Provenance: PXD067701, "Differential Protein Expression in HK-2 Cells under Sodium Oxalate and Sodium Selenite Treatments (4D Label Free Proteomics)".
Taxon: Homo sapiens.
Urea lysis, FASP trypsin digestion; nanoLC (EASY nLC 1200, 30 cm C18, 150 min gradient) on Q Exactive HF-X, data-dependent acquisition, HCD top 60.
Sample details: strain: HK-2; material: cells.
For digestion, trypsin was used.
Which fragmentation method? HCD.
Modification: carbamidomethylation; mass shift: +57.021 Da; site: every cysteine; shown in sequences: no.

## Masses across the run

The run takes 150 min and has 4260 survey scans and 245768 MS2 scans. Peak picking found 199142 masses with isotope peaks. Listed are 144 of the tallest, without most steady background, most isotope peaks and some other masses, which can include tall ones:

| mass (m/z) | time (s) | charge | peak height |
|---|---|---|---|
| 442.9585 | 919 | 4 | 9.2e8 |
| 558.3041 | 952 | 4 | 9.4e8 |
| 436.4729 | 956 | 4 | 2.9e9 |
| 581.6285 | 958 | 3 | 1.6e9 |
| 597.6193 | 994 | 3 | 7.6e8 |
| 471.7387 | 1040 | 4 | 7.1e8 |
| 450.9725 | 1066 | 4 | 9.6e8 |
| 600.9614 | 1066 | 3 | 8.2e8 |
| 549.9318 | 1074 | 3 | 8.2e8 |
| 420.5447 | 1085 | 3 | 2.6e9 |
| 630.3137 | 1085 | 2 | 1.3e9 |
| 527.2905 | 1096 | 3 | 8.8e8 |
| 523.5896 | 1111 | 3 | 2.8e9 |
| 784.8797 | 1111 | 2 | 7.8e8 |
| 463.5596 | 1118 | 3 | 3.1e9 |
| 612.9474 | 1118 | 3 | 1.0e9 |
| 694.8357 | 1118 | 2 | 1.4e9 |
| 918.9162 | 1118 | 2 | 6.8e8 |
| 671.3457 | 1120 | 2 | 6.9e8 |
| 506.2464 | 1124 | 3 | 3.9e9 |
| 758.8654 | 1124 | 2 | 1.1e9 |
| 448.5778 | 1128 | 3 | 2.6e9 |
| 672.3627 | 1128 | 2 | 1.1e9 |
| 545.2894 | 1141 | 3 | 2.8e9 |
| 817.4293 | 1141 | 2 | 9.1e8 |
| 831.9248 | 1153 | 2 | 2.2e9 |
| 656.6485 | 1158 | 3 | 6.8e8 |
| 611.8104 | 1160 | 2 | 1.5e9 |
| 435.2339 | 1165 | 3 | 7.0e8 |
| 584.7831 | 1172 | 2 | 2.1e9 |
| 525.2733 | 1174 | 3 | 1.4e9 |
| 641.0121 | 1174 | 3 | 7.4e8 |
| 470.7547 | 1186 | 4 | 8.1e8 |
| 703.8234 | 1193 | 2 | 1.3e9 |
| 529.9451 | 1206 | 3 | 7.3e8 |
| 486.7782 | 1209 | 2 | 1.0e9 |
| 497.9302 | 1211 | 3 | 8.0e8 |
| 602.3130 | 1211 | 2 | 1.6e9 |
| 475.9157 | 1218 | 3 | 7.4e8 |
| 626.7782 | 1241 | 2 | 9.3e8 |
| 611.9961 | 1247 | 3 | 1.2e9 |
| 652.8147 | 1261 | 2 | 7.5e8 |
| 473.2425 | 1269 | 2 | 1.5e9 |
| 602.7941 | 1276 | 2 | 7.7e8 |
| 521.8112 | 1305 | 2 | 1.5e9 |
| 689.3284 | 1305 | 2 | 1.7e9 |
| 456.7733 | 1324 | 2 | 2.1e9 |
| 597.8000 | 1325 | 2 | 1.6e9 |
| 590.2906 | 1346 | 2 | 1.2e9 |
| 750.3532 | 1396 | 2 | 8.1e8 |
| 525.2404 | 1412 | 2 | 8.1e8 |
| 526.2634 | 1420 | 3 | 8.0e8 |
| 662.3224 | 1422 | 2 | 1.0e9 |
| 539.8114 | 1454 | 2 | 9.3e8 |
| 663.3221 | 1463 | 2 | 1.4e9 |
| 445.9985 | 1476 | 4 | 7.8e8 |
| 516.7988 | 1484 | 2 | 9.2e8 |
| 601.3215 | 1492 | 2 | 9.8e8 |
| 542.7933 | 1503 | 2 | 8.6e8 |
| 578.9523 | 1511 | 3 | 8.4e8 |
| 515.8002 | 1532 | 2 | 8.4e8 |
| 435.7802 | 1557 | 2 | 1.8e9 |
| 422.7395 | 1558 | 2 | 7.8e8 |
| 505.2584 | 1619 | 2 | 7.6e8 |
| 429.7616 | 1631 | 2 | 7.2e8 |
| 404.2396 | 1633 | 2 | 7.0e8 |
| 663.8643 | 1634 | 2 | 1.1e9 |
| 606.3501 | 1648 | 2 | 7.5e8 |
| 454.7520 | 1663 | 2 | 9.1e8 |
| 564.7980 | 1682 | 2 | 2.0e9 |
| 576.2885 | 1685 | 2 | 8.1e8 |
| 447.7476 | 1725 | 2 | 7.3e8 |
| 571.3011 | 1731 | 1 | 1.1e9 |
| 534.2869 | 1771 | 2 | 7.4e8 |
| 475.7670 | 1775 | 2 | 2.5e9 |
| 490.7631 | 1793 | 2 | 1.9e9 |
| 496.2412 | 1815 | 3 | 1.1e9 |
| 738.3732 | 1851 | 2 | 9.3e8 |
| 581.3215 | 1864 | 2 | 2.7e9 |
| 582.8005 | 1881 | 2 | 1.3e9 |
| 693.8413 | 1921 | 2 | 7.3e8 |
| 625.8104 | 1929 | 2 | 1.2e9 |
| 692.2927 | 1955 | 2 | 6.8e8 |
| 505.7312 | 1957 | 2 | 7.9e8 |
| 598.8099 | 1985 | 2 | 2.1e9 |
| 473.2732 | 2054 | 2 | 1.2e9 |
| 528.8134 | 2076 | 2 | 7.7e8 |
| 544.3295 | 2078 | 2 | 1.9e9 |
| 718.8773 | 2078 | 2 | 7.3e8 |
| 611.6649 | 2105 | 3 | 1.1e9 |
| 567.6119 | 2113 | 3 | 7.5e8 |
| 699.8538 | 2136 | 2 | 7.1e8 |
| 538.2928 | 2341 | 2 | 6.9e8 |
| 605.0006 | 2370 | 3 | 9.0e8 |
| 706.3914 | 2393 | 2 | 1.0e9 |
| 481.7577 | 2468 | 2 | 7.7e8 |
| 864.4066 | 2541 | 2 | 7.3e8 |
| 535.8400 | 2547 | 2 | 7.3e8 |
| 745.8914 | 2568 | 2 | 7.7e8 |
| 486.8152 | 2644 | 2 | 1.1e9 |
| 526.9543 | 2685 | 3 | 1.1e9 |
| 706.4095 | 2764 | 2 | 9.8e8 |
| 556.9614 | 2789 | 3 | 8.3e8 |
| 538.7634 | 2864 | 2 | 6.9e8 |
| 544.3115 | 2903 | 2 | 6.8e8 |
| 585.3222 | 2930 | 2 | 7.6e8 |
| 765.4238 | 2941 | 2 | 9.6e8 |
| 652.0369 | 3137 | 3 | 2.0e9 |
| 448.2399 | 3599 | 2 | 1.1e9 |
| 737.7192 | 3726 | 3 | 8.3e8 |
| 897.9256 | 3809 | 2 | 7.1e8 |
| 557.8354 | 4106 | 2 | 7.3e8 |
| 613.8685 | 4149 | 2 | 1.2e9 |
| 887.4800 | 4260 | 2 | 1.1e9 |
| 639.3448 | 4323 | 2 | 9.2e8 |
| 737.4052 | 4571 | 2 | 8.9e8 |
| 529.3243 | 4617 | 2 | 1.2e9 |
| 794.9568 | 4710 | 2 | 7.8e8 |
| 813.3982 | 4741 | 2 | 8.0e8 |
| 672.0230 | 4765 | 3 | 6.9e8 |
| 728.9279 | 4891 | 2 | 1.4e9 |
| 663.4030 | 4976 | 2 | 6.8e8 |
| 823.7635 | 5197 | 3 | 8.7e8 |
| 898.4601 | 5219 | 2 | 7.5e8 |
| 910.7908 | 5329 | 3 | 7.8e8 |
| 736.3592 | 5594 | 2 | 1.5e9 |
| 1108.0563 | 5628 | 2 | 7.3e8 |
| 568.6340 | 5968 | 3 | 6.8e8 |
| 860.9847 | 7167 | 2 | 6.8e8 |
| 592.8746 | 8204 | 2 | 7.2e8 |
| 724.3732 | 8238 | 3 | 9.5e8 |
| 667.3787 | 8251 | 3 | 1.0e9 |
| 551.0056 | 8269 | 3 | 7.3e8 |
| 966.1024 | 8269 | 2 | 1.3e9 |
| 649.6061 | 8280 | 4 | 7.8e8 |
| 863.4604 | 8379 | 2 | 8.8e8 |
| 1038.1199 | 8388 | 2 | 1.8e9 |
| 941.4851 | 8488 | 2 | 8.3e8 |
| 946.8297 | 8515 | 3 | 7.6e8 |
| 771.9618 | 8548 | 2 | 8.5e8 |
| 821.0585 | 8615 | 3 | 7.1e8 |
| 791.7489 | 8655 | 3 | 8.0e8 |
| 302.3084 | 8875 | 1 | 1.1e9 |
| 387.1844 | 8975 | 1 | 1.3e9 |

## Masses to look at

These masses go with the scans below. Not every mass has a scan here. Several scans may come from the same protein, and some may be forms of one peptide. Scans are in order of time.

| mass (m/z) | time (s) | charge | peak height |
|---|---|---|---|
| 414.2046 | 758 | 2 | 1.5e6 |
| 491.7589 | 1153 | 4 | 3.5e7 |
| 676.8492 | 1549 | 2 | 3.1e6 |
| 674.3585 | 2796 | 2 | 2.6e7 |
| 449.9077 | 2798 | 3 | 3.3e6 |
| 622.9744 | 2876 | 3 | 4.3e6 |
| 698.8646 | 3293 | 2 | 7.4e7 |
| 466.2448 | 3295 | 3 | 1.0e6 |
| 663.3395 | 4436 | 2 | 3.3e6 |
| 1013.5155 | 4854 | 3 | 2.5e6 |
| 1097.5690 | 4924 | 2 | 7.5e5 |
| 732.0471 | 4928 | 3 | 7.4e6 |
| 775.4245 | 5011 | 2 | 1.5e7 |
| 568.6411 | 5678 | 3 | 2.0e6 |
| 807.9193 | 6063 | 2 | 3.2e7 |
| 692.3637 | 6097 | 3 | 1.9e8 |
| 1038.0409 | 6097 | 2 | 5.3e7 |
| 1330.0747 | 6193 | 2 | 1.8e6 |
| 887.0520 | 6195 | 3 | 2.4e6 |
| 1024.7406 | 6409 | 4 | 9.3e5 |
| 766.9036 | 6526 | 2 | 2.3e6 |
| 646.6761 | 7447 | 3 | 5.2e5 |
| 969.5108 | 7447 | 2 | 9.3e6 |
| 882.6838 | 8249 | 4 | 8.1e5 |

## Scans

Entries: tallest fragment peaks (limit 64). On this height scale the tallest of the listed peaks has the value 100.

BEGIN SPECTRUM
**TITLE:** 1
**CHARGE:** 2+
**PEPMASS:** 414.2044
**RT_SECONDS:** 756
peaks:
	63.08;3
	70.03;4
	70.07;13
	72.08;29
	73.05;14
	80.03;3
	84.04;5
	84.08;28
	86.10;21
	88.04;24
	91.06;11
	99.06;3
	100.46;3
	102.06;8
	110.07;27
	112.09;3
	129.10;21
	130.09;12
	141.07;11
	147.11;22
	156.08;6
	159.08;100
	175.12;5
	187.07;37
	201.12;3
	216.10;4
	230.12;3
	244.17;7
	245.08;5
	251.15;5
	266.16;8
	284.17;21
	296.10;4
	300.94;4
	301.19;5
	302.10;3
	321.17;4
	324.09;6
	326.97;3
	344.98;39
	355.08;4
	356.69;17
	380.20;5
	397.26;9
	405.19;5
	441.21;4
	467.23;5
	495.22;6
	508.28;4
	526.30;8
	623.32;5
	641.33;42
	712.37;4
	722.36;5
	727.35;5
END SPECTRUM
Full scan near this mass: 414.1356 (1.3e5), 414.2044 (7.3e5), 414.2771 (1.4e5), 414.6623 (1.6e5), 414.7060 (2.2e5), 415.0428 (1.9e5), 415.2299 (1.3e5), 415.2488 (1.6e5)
Candidate: DADELHK (0.99)
From: Nuclear pore complex protein Nup50 (NUP50, Q9UKX7)
Peak labels: 159.08 a2 | 641.33 y5 | 187.07 b2 | 84.08 immonium K-NH3 | 110.07 immonium H | 88.04 a1 | 147.11 y1 | 129.10 y1-H2O | 284.17 y2 | 86.10 immonium L/I | 356.69 y6++ | 130.09 y1-NH3 | 397.26 y3 | 266.16 y2-H2O | 526.30 y4 | 102.06 immonium E | 495.22 internal-DELH | 623.32 y5-H2O | 380.20 internal-ELH | 84.04 immonium E-H2O | 245.08 internal-DE | 251.15 internal-LH | 321.17 y5++ | 712.37 y6

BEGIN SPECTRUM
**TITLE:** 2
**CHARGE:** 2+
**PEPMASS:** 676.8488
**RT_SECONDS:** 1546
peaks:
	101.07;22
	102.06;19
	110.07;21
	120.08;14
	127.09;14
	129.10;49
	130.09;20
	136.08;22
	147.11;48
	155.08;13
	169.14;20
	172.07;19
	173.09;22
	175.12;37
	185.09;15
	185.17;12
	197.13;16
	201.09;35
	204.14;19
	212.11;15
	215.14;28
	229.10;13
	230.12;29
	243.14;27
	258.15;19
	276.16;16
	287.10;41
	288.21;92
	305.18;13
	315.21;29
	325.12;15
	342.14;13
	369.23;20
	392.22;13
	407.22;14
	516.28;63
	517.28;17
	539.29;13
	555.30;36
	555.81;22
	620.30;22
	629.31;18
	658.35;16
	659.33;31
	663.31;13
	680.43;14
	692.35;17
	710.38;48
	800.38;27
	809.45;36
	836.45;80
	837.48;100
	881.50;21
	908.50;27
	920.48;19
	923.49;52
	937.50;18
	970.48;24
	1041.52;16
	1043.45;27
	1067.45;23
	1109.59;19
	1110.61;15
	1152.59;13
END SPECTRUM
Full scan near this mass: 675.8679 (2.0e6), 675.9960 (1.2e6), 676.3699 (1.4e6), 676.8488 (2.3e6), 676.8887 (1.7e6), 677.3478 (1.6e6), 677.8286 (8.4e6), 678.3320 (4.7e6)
Candidate: AETQSPSLFGSTK (0.99)
From: Nuclear pore complex protein Nup50 (NUP50, Q9UKX7)
Peak labels: 836.45 y8 | 923.49 y9 | 129.10 y1-H2O | 147.11 y1 | 201.09 b2 | 101.07 immonium Q | 173.09 a2 | 130.09 y1-NH3 | 102.06 immonium E | 517.28 y10-H2O++ | 120.08 immonium F | 1152.59 y11 | 539.29 y5 | 392.22 y4

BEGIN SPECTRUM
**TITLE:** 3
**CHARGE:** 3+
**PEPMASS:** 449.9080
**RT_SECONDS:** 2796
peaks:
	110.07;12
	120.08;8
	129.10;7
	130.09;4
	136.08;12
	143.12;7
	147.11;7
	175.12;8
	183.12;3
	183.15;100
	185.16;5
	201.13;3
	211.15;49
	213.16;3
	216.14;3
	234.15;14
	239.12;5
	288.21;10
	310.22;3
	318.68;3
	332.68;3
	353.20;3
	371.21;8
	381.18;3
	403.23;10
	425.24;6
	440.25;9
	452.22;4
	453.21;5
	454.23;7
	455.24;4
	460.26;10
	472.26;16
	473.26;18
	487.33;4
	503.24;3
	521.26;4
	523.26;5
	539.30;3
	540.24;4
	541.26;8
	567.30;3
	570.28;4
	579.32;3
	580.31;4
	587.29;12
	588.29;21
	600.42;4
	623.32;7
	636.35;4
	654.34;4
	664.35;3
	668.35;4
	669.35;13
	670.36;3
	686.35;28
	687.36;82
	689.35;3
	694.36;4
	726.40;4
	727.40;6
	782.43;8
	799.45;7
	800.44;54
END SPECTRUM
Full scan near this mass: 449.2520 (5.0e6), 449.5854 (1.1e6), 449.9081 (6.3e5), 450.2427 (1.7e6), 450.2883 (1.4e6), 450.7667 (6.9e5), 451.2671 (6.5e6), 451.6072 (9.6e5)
Candidate: EPTAAAIAYGLDR (0.90)
From: Heat shock 70 kDa protein 1A (HSPA1A, P0DMV8) (or a close relative)
Peak labels: 136.08 immonium Y | 403.23 y3 | 460.26 y4 | 175.12 y1 | 623.32 y5 | 523.26 b6-H2O | 452.22 b5-H2O | 694.36 y6 | 381.18 b4-H2O

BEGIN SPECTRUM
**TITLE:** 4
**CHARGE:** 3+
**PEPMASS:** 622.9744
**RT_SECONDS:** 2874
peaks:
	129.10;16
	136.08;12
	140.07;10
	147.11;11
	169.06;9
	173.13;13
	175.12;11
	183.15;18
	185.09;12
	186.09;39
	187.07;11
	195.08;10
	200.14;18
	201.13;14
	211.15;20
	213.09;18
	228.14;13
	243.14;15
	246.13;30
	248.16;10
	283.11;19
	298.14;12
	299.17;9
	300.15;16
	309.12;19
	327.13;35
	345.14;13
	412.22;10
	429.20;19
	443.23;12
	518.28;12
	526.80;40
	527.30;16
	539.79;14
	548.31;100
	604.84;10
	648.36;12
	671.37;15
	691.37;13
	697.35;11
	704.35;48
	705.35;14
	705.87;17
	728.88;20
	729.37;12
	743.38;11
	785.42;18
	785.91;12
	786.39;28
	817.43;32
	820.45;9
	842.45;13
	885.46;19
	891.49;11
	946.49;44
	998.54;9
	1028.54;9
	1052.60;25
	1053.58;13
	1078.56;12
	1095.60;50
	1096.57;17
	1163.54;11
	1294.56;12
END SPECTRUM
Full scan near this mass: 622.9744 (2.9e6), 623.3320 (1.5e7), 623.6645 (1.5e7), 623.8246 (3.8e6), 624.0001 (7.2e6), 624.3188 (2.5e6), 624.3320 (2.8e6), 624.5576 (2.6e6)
Candidate: CLSLVMDDEIESEAKK (0.90)
From: Nexilin (NEXN, Q0ZGT2)
Peak labels: 704.35 b6 | 246.13 a2 | 129.10 y1-H2O | 691.37 y6 | 1163.54 y10 | 147.11 y1

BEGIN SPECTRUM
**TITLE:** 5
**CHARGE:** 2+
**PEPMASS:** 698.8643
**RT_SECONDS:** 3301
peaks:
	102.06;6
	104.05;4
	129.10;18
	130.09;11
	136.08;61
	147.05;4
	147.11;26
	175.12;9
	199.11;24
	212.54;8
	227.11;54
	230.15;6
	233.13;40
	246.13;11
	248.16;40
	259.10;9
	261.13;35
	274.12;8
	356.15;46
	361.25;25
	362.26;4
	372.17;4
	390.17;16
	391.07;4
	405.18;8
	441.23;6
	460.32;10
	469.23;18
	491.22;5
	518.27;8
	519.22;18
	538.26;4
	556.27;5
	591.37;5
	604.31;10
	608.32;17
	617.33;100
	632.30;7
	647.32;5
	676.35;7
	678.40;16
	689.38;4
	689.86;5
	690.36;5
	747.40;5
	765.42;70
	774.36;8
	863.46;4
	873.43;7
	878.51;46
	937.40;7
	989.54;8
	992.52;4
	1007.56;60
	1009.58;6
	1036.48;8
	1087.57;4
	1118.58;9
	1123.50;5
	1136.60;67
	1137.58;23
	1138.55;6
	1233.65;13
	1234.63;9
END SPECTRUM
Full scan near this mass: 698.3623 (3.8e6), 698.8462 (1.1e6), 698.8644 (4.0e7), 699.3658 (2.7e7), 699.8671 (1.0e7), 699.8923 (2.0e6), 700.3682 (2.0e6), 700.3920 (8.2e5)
Candidate: YPEEISSMVLTK (0.99)
From: Heat shock 70 kDa protein 1A (HSPA1A, P0DMV8) (or a close relative)
Peak labels: 617.33 y11++ | 765.42 y7 | 1136.60 y10 | 136.08 immonium Y | 1007.56 y9 | 227.11 internal-PE | 356.15 internal-PEE | 878.51 y8 | 248.16 y2 | 233.13 a2 | 261.13 b2 | 147.11 y1 | 361.25 y3 | 199.11 internal-PE-CO | 469.23 internal-PEEI | 129.10 y1-H2O | 608.32 y11-H2O++ | 390.17 b3 | 1233.65 y11 | 130.09 y1-NH3 | 604.31 a5 | 460.32 y4 | 1118.58 y10-H2O | 259.10 internal-EE | 1036.48 b9 | 989.54 y9-H2O | 405.18 internal-SSMV | 632.30 b5 | 230.15 y2-H2O | 102.06 immonium E | 690.36 parent-H2O++ iso1 | 689.86 parent-H2O++ | 104.05 immonium M

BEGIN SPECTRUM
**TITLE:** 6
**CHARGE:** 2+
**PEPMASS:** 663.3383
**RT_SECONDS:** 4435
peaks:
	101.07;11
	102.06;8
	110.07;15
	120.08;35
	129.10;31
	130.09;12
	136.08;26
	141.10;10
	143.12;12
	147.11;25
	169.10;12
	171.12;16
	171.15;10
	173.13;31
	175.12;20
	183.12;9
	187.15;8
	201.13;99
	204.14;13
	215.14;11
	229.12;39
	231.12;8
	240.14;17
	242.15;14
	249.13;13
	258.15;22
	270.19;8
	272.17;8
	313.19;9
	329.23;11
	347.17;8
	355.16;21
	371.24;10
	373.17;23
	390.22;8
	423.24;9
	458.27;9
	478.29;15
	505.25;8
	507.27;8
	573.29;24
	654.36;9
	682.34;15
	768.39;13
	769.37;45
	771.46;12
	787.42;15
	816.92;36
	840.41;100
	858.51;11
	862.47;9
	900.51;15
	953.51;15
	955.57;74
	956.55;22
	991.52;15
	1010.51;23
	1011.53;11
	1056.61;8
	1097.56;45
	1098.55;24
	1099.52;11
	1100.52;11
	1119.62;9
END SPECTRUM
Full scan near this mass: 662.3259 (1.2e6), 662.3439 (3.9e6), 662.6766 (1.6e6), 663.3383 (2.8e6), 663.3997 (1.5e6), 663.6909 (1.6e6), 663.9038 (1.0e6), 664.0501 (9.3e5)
Candidate: DISGIASCVFTR (0.99)
From: Lethal(2) giant larvae protein homolog 1 (LLGL1, Q15334)
Peak labels: 840.41 y7 | 201.13 a2 | 1097.56 y10 | 769.37 y6 | 229.12 b2 | 120.08 immonium F | 1010.51 y9 | 373.17 b4 | 258.15 internal-ISG | 355.16 b4-H2O | 175.12 y1 | 240.14 internal-ISG-H2O | 953.51 y8 | 682.34 y5 | 242.15 internal-GIA | 423.24 y3

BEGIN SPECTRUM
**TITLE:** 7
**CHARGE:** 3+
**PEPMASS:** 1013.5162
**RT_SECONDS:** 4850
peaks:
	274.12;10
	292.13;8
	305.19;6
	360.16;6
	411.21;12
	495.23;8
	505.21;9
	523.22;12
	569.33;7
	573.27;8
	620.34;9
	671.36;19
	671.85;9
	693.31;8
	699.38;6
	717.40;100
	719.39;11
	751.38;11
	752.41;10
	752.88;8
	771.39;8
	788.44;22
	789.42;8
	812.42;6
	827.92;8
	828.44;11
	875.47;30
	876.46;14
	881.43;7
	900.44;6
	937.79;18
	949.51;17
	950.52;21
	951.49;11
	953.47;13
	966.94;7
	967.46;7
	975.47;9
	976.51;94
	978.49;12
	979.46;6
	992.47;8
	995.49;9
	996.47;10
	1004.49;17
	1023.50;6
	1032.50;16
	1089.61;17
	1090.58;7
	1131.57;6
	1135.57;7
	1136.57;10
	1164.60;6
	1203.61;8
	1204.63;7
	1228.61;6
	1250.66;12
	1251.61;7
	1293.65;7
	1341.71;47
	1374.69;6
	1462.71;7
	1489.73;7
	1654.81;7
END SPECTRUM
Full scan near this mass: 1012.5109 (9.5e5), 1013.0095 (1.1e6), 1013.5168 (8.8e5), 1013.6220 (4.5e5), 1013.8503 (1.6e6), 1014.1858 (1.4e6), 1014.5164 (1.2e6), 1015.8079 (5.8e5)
Candidate: FSGFGSGAGGKPLEGLSNGNN[Deamidated]ITSAPPFASAK (0.55) / FSGFGSGAGGKPLEGLSN[Deamidated]GNNITSAPPFASAK (0.30)
From: Nuclear pore complex protein Nup50 (NUP50, Q9UKX7)
Peak labels, assuming the first: 717.40 y7 | 976.51 y10 | 875.47 y9 | 788.44 y8 | 1089.61 y11 | 1032.50 b12-H2O | 274.12 b3-H2O | 975.47 b21++ | 620.34 y6 | 292.13 b3 | 693.31 b8-H2O | 1204.63 y12 | 1489.73 y15 | 966.94 b21-NH3++ | 305.19 y3 | 1023.50 b22-NH3++ | 699.38 y7-H2O | 1164.60 y24++

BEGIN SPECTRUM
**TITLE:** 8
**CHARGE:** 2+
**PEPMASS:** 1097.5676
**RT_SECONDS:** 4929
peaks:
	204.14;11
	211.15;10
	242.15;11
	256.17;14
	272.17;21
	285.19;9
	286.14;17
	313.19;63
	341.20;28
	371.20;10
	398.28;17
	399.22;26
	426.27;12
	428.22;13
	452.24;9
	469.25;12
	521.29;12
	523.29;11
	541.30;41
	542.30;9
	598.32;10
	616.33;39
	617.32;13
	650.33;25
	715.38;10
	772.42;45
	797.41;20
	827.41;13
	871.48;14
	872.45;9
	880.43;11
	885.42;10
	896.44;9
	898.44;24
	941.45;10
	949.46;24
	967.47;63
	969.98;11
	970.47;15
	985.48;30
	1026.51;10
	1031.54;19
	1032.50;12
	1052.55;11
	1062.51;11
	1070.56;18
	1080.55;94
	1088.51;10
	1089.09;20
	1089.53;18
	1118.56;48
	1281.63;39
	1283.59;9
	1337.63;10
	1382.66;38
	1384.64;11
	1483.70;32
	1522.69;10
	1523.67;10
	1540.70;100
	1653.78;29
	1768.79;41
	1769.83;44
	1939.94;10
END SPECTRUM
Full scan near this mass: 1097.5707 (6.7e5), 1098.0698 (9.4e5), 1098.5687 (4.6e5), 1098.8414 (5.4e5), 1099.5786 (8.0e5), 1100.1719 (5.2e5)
Candidate: AAIGIDLGTTYSCVGVFQHGK (0.99)
From: Heat shock 70 kDa protein 1A (HSPA1A, P0DMV8)
Peak labels: 1540.70 y14 | 313.19 b4 | 1118.56 y10 | 772.42 y7 | 541.30 b6 | 1281.63 y11 | 616.33 y5 | 1382.66 y12 | 1483.70 y13 | 1653.78 y15 | 341.20 y3 | 399.22 internal-IGID | 286.14 internal-GID | 871.48 y8 | 256.17 b3 | 827.41 y15++ | 426.27 b5 | 469.25 y4 | 242.15 internal-AIG | 204.14 y2 | 969.98 y18++ | 523.29 b6-H2O | 715.38 y6 | 1026.51 y19++ | 941.45 y17++ | 1522.69 y14-H2O | 1523.67 y14-NH3 | 285.19 a4

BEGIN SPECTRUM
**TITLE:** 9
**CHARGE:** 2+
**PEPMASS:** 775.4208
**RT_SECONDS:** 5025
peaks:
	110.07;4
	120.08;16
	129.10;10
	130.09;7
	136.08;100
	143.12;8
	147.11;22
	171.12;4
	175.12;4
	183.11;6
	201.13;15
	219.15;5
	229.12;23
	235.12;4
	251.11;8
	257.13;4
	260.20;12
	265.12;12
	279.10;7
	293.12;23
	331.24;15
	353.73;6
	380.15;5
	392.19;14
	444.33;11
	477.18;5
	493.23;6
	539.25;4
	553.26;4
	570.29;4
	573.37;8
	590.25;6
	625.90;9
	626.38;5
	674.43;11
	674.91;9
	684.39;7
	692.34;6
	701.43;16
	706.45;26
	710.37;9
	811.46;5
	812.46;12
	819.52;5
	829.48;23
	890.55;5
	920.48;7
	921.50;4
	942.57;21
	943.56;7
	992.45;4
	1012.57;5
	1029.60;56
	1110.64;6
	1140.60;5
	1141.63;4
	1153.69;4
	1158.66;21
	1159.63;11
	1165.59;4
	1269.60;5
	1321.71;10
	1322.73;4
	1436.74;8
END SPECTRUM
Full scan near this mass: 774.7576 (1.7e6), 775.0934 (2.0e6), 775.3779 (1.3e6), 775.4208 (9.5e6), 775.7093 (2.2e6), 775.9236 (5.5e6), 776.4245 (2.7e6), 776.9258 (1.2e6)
Candidate: LDYESLQQELALK (0.99)
From: Isoform 3 of Glutaminase kidney isoform, mitochondrial (GLS, O94925-3)
Peak labels: 136.08 immonium Y | 1029.60 y9 | 293.12 internal-YE | 829.48 y7 | 229.12 b2 | 147.11 y1 | 942.57 y8 | 1158.66 y10 | 701.43 y6 | 201.13 a2 | 331.24 y3 | 392.19 b3 | 260.20 y2 | 812.46 y7-NH3 | 265.12 internal-YE-CO | 444.33 y4 | 1321.71 y11 | 129.10 y1-H2O | 251.11 internal-DY-CO | 573.37 y5 | 1436.74 y12 | 130.09 y1-NH3 | 684.39 y6-NH3 | 279.10 internal-DY | 493.23 internal-YESL | 590.25 b5-H2O | 1012.57 y9-NH3 | 257.13 internal-QQ | 1141.63 y10-NH3

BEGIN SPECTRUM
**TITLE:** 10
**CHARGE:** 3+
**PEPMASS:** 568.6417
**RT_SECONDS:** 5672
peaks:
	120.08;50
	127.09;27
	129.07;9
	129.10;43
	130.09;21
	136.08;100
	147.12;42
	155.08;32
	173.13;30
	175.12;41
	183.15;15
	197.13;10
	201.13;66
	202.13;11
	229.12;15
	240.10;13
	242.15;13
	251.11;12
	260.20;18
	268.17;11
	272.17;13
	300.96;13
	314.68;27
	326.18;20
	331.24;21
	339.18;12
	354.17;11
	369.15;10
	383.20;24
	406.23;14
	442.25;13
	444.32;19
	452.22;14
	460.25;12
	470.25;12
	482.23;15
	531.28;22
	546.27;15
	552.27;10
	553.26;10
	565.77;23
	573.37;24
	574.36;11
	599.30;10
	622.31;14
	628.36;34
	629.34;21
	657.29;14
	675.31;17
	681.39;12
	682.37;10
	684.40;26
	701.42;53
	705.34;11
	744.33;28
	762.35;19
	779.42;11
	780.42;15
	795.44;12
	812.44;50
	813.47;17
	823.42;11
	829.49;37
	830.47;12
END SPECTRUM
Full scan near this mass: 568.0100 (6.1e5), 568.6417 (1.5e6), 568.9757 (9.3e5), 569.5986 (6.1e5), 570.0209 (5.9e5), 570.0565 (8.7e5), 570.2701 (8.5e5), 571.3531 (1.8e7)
Compared with scan 9, the neutral mass is about 154.08 Da heavier. Recurring here: that scan's y1, y2, y3, y4, y5, y6 and y7. Shifted by that mass: that scan's b2 to 383.20 (b4 here), b3 to 546.27 (b5 here).
Candidate: GPLDYESLQQELALK (0.99)
From: Isoform 3 of Glutaminase kidney isoform, mitochondrial (GLS, O94925-3)
Peak labels: 136.08 immonium Y | 201.13 internal-SL | 701.42 y6 | 812.44 y7-NH3 | 129.10 y1-H2O | 147.12 y1 | 829.49 y7 | 155.08 b2 | 173.13 internal-SL-CO | 744.33 b7-H2O | 127.09 a2 | 684.40 y6-NH3 | 383.20 b4 | 573.37 y5 | 130.09 y1-NH3 | 331.24 y3 | 326.18 internal-PLD | 444.32 y4 | 762.35 b7 | 260.20 y2 | 675.31 b6 | 546.27 b5 | 406.23 y7-H2O++ | 657.29 b6-H2O | 268.17 b3

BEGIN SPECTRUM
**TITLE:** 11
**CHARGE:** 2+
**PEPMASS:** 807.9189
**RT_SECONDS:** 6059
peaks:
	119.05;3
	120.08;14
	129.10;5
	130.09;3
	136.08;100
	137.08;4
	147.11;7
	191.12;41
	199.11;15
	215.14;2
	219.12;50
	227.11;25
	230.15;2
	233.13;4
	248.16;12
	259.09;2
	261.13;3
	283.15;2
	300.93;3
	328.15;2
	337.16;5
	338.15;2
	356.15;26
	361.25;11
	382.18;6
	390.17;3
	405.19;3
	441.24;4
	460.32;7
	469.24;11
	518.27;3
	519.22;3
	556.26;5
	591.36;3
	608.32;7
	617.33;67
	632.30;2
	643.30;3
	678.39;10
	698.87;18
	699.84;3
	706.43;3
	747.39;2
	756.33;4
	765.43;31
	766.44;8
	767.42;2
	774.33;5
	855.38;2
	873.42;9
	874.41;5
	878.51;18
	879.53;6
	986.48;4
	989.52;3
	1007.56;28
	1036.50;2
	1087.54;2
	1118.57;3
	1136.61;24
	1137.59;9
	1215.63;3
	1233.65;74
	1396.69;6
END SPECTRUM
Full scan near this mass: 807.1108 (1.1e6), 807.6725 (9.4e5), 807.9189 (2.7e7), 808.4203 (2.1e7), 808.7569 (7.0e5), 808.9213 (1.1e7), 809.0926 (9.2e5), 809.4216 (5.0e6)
Relative to scan 5, the neutral mass is about 218.11 Da heavier. Recurring here: scan 5's y3, y4, y7, y8, y9, y10, y11 and y11++.
Candidate: AFYPEEISSMVLTK (0.99)
From: Heat shock 70 kDa protein 1A (HSPA1A, P0DMV8) (or a close relative)
Peak labels: 136.08 immonium Y | 1233.65 y11 | 617.33 y11++ | 219.12 b2 | 191.12 a2 | 765.43 y7 | 1007.56 y9 | 356.15 internal-PEE | 227.11 internal-PE | 1136.61 y10 | 698.87 y12++ | 878.51 y8 | 199.11 internal-PE-CO | 120.08 immonium F | 248.16 y2 | 361.25 y3 | 469.24 internal-PEEI | 678.39 y6 | 147.11 y1 | 608.32 y11-H2O++ | 460.32 y4 | 382.18 b3 | 129.10 y1-H2O | 556.26 internal-PEEIS | 137.08 immonium Y iso1 | 591.36 y5 | 130.09 y1-NH3 | 1215.63 y11-H2O | 230.15 y2-H2O | 215.14 internal-LT | 259.09 internal-EE

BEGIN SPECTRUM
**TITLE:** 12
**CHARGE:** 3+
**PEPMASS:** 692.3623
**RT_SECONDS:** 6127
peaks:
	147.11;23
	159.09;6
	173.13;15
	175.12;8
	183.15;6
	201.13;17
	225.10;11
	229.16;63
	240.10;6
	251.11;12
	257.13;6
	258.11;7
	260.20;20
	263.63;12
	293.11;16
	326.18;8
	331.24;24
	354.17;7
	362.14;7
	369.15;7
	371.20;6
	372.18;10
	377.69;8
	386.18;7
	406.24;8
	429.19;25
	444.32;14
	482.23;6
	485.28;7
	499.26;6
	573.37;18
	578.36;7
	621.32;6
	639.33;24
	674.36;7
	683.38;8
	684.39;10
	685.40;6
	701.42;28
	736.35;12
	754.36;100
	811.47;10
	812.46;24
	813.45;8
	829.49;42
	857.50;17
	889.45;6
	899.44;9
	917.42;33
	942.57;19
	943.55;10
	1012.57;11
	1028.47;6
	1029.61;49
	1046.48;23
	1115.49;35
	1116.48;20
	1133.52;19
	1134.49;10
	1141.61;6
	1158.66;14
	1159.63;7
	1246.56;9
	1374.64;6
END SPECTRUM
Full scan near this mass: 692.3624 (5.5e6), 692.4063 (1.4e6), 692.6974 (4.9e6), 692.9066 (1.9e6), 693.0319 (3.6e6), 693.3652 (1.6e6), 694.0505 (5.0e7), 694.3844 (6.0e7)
Against scan 10, the neutral mass is about 371.16 Da heavier. The peaks in common include scan 10's y1, y2, y3, y4, y5, y6 and y7. Shifted by that mass: that scan's b3 to 639.33 (b6 here), b4 to 754.36 (b7 here), b5 to 917.42 (b8 here), b6 to 1046.48 (b9 here), b7 to 1133.52 (b10 here).
Candidate: HSFGPLDYESLQQELALK (0.99)
From: Isoform 3 of Glutaminase kidney isoform, mitochondrial (GLS, O94925-3)
Peak labels: 754.36 b7 | 1029.61 y9 | 829.49 y7 | 1115.49 b10-H2O | 917.42 b8 | 701.42 y6 | 429.19 b4 | 639.33 b6 | 331.24 y3 | 812.46 y7-NH3 | 147.11 y1 | 1046.48 b9 | 260.20 y2 | 1133.52 b10 | 942.57 y8 | 573.37 y5 | 201.13 internal-SL | 293.11 internal-YE | 173.13 internal-SL-CO | 444.32 y4 | 1158.66 y10 | 263.63 b5++ | 736.35 b7-H2O | 225.10 b2 | 1012.57 y9-NH3 | 811.47 y7-H2O | 684.39 y6-NH3 | 1246.56 b11 | 899.44 b16-H2O++ | 406.24 y7-H2O++ | 326.18 internal-PLD | 377.69 b7++ | 258.11 internal-QE | 257.13 internal-QQ | 1141.61 y10-NH3 | 240.10 internal-QE-H2O | 1028.47 b9-H2O | 371.20 internal-QEL | 1374.64 b12 | 621.32 b6-H2O

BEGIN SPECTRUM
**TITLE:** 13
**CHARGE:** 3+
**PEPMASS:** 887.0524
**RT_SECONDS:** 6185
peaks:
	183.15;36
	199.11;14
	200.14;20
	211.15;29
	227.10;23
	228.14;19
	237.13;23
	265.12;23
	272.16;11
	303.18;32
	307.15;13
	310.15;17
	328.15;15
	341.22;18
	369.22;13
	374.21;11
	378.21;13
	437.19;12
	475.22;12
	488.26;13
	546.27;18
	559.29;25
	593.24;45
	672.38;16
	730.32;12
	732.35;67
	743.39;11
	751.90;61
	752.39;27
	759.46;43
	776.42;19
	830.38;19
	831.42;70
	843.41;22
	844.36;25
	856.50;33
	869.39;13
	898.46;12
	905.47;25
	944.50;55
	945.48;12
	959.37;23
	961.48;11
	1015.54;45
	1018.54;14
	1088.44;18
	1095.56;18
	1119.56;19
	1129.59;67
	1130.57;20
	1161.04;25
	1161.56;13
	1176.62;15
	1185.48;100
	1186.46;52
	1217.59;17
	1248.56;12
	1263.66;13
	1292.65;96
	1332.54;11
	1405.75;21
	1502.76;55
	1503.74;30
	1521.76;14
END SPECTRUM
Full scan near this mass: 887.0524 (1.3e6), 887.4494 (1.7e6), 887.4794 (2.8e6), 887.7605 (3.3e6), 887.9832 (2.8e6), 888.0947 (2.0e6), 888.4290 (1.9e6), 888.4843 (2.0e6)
Candidate: GETYCLYLPETFPEDGGEYMCK (0.60)
From: Nexilin (NEXN, Q0ZGT2), if the peptide is right
Peak labels: 593.24 y10++ | 959.37 y8 | 307.15 y2 | 1332.54 y11

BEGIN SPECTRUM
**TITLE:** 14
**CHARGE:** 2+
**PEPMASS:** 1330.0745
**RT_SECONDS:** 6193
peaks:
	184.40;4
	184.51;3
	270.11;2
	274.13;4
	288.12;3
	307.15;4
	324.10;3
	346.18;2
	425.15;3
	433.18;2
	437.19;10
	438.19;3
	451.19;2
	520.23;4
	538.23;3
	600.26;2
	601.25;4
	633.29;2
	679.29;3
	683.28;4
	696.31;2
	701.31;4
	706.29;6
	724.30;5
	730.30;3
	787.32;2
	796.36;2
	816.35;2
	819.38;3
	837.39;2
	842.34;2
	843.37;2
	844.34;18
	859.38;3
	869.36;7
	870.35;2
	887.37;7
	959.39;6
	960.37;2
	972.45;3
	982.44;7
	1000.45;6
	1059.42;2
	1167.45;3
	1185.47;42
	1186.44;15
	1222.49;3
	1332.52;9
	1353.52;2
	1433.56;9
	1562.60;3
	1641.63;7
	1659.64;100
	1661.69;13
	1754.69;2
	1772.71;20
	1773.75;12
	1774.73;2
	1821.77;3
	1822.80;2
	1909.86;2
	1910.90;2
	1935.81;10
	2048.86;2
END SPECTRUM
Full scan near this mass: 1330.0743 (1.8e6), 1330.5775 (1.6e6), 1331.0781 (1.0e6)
Candidate: GETYCLYLPETFPEDGGEYMCK (0.99)
From: Nexilin (NEXN, Q0ZGT2)
Peak labels: 1659.64 y14 | 1185.47 y10 | 844.34 y7 | 437.19 internal-YCL | 1935.81 y16 | 1433.56 y12 | 1332.52 y11 | 869.36 b7-H2O | 1641.63 y14-H2O | 887.37 b7 | 982.44 b8-H2O | 959.39 y8 | 1000.45 b8 | 706.29 b6-H2O | 724.30 b6 | 307.15 y2 | 601.25 y4 | 274.13 internal-CL | 438.19 y3 | 1562.60 y13 | 859.38 a7 | 1167.45 y10-H2O | 425.15 internal-TYC | 324.10 internal-YC | 288.12 b3 | 730.30 y5 | 2048.86 y17 | 433.18 b4-H2O | 696.31 a6 | 600.26 internal-YCLY | 787.32 y6 | 451.19 b4 | 270.11 b3-H2O | 346.18 internal-TFP

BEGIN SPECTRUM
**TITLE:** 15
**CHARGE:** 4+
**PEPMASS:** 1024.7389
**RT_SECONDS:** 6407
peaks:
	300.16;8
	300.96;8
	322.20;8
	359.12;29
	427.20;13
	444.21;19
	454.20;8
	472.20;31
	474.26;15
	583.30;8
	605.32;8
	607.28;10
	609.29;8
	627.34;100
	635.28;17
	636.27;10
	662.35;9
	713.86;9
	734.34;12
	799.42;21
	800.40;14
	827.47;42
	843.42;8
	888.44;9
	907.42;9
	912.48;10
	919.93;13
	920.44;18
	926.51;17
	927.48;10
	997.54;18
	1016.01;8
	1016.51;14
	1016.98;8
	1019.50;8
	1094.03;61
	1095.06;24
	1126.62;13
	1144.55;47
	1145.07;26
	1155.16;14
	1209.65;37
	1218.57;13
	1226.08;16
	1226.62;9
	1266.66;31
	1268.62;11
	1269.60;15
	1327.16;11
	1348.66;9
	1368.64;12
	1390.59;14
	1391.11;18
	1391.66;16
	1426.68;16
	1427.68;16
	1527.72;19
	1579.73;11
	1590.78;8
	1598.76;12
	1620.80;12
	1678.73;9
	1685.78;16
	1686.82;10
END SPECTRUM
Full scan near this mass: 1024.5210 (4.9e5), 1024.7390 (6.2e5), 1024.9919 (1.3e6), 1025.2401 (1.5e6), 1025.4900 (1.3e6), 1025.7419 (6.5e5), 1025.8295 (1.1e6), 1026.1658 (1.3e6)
Candidate: GDADLYVSASSLHPSFDDYELQSATCGPDAVSIPAHFR (0.90)
From: UPF0669 protein C6orf120 (C6orf120, Q7Z4R8)
Peak labels: 627.34 y5 | 827.47 y7 | 1209.65 y11 | 472.20 b5 | 1266.66 y12 | 359.12 b4 | 1527.72 y14 | 997.54 y9 | 926.51 y8 | 1427.68 y13 iso1 | 1685.78 y16 | 1426.68 y13 | 1598.76 y15 | 734.34 b7 | 907.42 y17++ | 1678.73 b32++ | 713.86 y13++ | 843.42 y16++ | 605.32 y11++ | 1019.50 y19-H2O++ | 454.20 b5-H2O

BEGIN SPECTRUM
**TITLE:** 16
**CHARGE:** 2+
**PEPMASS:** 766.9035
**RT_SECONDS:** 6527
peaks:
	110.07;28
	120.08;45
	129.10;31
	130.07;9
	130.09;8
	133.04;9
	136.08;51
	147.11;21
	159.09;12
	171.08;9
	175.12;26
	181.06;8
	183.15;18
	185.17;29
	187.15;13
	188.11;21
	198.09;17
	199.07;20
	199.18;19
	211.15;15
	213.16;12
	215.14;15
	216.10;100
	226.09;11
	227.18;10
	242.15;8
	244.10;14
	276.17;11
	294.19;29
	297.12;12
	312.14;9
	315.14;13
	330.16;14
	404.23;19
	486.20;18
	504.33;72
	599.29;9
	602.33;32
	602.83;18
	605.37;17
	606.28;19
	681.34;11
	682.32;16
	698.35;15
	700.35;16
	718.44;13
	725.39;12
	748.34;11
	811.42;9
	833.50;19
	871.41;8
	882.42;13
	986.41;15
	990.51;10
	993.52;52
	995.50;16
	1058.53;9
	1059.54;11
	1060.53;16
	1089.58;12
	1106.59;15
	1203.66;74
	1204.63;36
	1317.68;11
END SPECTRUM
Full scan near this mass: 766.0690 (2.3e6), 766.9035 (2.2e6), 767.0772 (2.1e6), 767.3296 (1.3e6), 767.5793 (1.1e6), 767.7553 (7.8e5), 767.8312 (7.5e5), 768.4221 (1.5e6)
Candidate: NTNPLCDLTPIFK (0.99)
From: Nuclear pore complex protein Nup50 (NUP50, Q9UKX7)
Peak labels: 216.10 b2 | 1203.66 y10 | 504.33 y4 | 993.52 y8 | 120.08 immonium F | 602.33 y10++ | 129.10 y1-H2O | 294.19 y2 | 147.11 y1 | 188.11 a2 | 199.07 b2-NH3 | 833.50 y7 | 183.15 internal-PL-CO | 198.09 b2-H2O | 605.37 y5 | 211.15 internal-PL | 1106.59 y9 | 215.14 internal-LT | 187.15 internal-LT-CO | 1089.58 y9-NH3 | 276.17 y2-H2O | 312.14 b3-H2O | 133.04 immonium C(cam) | 599.29 internal-PLCDL | 130.09 y1-NH3

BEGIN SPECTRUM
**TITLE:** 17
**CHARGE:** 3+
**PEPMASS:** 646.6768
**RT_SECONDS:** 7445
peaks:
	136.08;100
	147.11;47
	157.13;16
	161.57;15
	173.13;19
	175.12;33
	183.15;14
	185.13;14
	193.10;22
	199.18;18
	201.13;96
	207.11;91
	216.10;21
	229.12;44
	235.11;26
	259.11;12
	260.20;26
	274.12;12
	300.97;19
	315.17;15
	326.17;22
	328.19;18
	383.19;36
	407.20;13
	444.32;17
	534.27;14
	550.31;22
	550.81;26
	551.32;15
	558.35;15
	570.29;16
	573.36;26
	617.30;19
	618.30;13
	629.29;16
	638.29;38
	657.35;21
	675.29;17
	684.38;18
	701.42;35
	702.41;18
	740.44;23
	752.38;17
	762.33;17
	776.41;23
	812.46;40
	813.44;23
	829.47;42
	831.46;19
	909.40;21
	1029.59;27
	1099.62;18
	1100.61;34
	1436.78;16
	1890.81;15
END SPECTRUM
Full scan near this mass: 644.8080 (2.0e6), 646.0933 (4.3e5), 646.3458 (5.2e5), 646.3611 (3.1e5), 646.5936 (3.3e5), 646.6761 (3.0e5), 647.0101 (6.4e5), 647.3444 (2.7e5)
Relative to scan 12, the neutral mass is about 137.06 Da lighter. Recurring here: scan 12's y1, y2, y4, y5, y6, y7 and y9. Shifted by that mass: that scan's b7 to 617.30 (b6 here).
Candidate: SFGPLDYESLQQELALK (0.99)
From: Isoform 3 of Glutaminase kidney isoform, mitochondrial (GLS, O94925-3)
Peak labels: 136.08 immonium Y | 207.11 a2 | 147.11 y1 | 829.47 y7 | 812.46 y7-NH3 | 383.19 internal-GPLD | 701.42 y6 | 1029.59 y9 | 235.11 b2 | 573.36 y5 | 260.20 y2 | 326.17 internal-PLD | 909.40 b8 | 617.30 b6 | 444.32 y4 | 762.33 b7-H2O | 274.12 b3-H2O

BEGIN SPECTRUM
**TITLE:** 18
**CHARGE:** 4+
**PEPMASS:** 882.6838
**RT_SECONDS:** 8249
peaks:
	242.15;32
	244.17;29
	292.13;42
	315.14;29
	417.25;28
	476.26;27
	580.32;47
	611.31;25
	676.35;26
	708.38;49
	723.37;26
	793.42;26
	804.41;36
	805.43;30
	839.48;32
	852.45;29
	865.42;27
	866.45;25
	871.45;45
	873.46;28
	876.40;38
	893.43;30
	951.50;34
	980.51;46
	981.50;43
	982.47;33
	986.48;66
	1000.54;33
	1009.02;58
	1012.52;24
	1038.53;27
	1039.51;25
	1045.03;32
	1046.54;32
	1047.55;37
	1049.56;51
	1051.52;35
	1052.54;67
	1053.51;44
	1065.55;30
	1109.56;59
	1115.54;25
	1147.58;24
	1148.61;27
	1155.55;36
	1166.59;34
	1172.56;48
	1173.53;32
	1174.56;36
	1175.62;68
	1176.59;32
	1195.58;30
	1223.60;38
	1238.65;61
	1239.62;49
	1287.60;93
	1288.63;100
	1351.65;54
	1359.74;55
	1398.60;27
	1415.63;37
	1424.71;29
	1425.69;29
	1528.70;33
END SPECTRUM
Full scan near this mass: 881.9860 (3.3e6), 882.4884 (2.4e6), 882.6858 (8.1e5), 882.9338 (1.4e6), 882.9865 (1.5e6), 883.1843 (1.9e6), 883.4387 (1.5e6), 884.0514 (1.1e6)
Candidate: VTGEPKPEITWWFEGEILQDGEDYQYIER (0.90)
From: Nexilin (NEXN, Q0ZGT2)
Peak labels: 1052.54 b10 | 986.48 y7 | 1238.65 b11 | 708.38 y5 | 580.32 y4 | 1415.63 y11 | 951.50 b9 | 1528.70 y12 | 1424.71 b12 | 417.25 y3 | 476.26 b9++ | 1398.60 y11-NH3 | 611.31 b11-NH3++

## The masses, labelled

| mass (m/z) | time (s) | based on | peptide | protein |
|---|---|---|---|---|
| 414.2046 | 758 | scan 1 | DADELHK | NUP50 |
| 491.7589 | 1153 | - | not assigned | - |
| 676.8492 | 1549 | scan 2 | AETQSPSLFGSTK | NUP50 |
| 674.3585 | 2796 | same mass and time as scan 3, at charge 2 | EPTAAAIAYGLDR | HSPA1A (or a close relative) |
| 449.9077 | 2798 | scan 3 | EPTAAAIAYGLDR | HSPA1A (or a close relative) |
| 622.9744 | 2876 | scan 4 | CLSLVMDDEIESEAKK | NEXN |
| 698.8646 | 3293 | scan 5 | YPEEISSMVLTK | HSPA1A (or a close relative) |
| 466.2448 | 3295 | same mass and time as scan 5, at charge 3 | YPEEISSMVLTK | HSPA1A (or a close relative) |
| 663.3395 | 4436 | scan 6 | DISGIASCVFTR | LLGL1 |
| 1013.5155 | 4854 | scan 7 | FSGFGSGAGGKPLEGLSNGNN[Deamidated]ITSAPPFASAK (site uncertain) | NUP50 |
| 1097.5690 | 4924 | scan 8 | AAIGIDLGTTYSCVGVFQHGK | HSPA1A |
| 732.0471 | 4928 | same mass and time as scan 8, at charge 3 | AAIGIDLGTTYSCVGVFQHGK | HSPA1A |
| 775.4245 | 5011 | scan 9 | LDYESLQQELALK | GLS |
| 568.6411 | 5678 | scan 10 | GPLDYESLQQELALK | GLS |
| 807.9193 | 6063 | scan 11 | AFYPEEISSMVLTK | HSPA1A (or a close relative) |
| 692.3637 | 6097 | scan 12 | HSFGPLDYESLQQELALK | GLS |
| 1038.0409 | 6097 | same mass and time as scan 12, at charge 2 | HSFGPLDYESLQQELALK | GLS |
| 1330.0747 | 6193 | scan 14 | GETYCLYLPETFPEDGGEYMCK | NEXN |
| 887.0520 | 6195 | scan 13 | GETYCLYLPETFPEDGGEYMCK (uncertain) | NEXN, if the peptide is right |
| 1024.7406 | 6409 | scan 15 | GDADLYVSASSLHPSFDDYELQSATCGPDAVSIPAHFR | C6orf120 |
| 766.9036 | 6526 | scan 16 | NTNPLCDLTPIFK | NUP50 |
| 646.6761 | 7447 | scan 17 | SFGPLDYESLQQELALK | GLS |
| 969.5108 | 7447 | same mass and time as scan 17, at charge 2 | SFGPLDYESLQQELALK | GLS |
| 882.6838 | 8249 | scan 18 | VTGEPKPEITWWFEGEILQDGEDYQYIER | NEXN |

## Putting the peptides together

- Scans 1, 2, 7 and 16: 4 peptides of Nuclear pore complex protein Nup50 (NUP50, Q9UKX7). These scans cover residues 73-104, 176-188, 217-229 and 454-460 of its 468 residues.
- Scans 3, 5, 8 and 11: 4 peptides of Heat shock 70 kDa protein 1A (HSPA1A, P0DMV8). These scans cover residues 5-25, 113-126 and 175-187 of its 641 residues. 3 of the peptides could also come from a close relative.
- Scans 4, 14 and 18: 3 peptides of Nexilin (NEXN, Q0ZGT2). These scans cover residues 224-239 and 605-655 of its 675 residues. Scan 13 may belong here too.
- Scans 9, 10, 12 and 17: 4 peptides of Isoform 3 of Glutaminase kidney isoform, mitochondrial (GLS, O94925-3). These scans cover residues 551-568 of its 598 residues.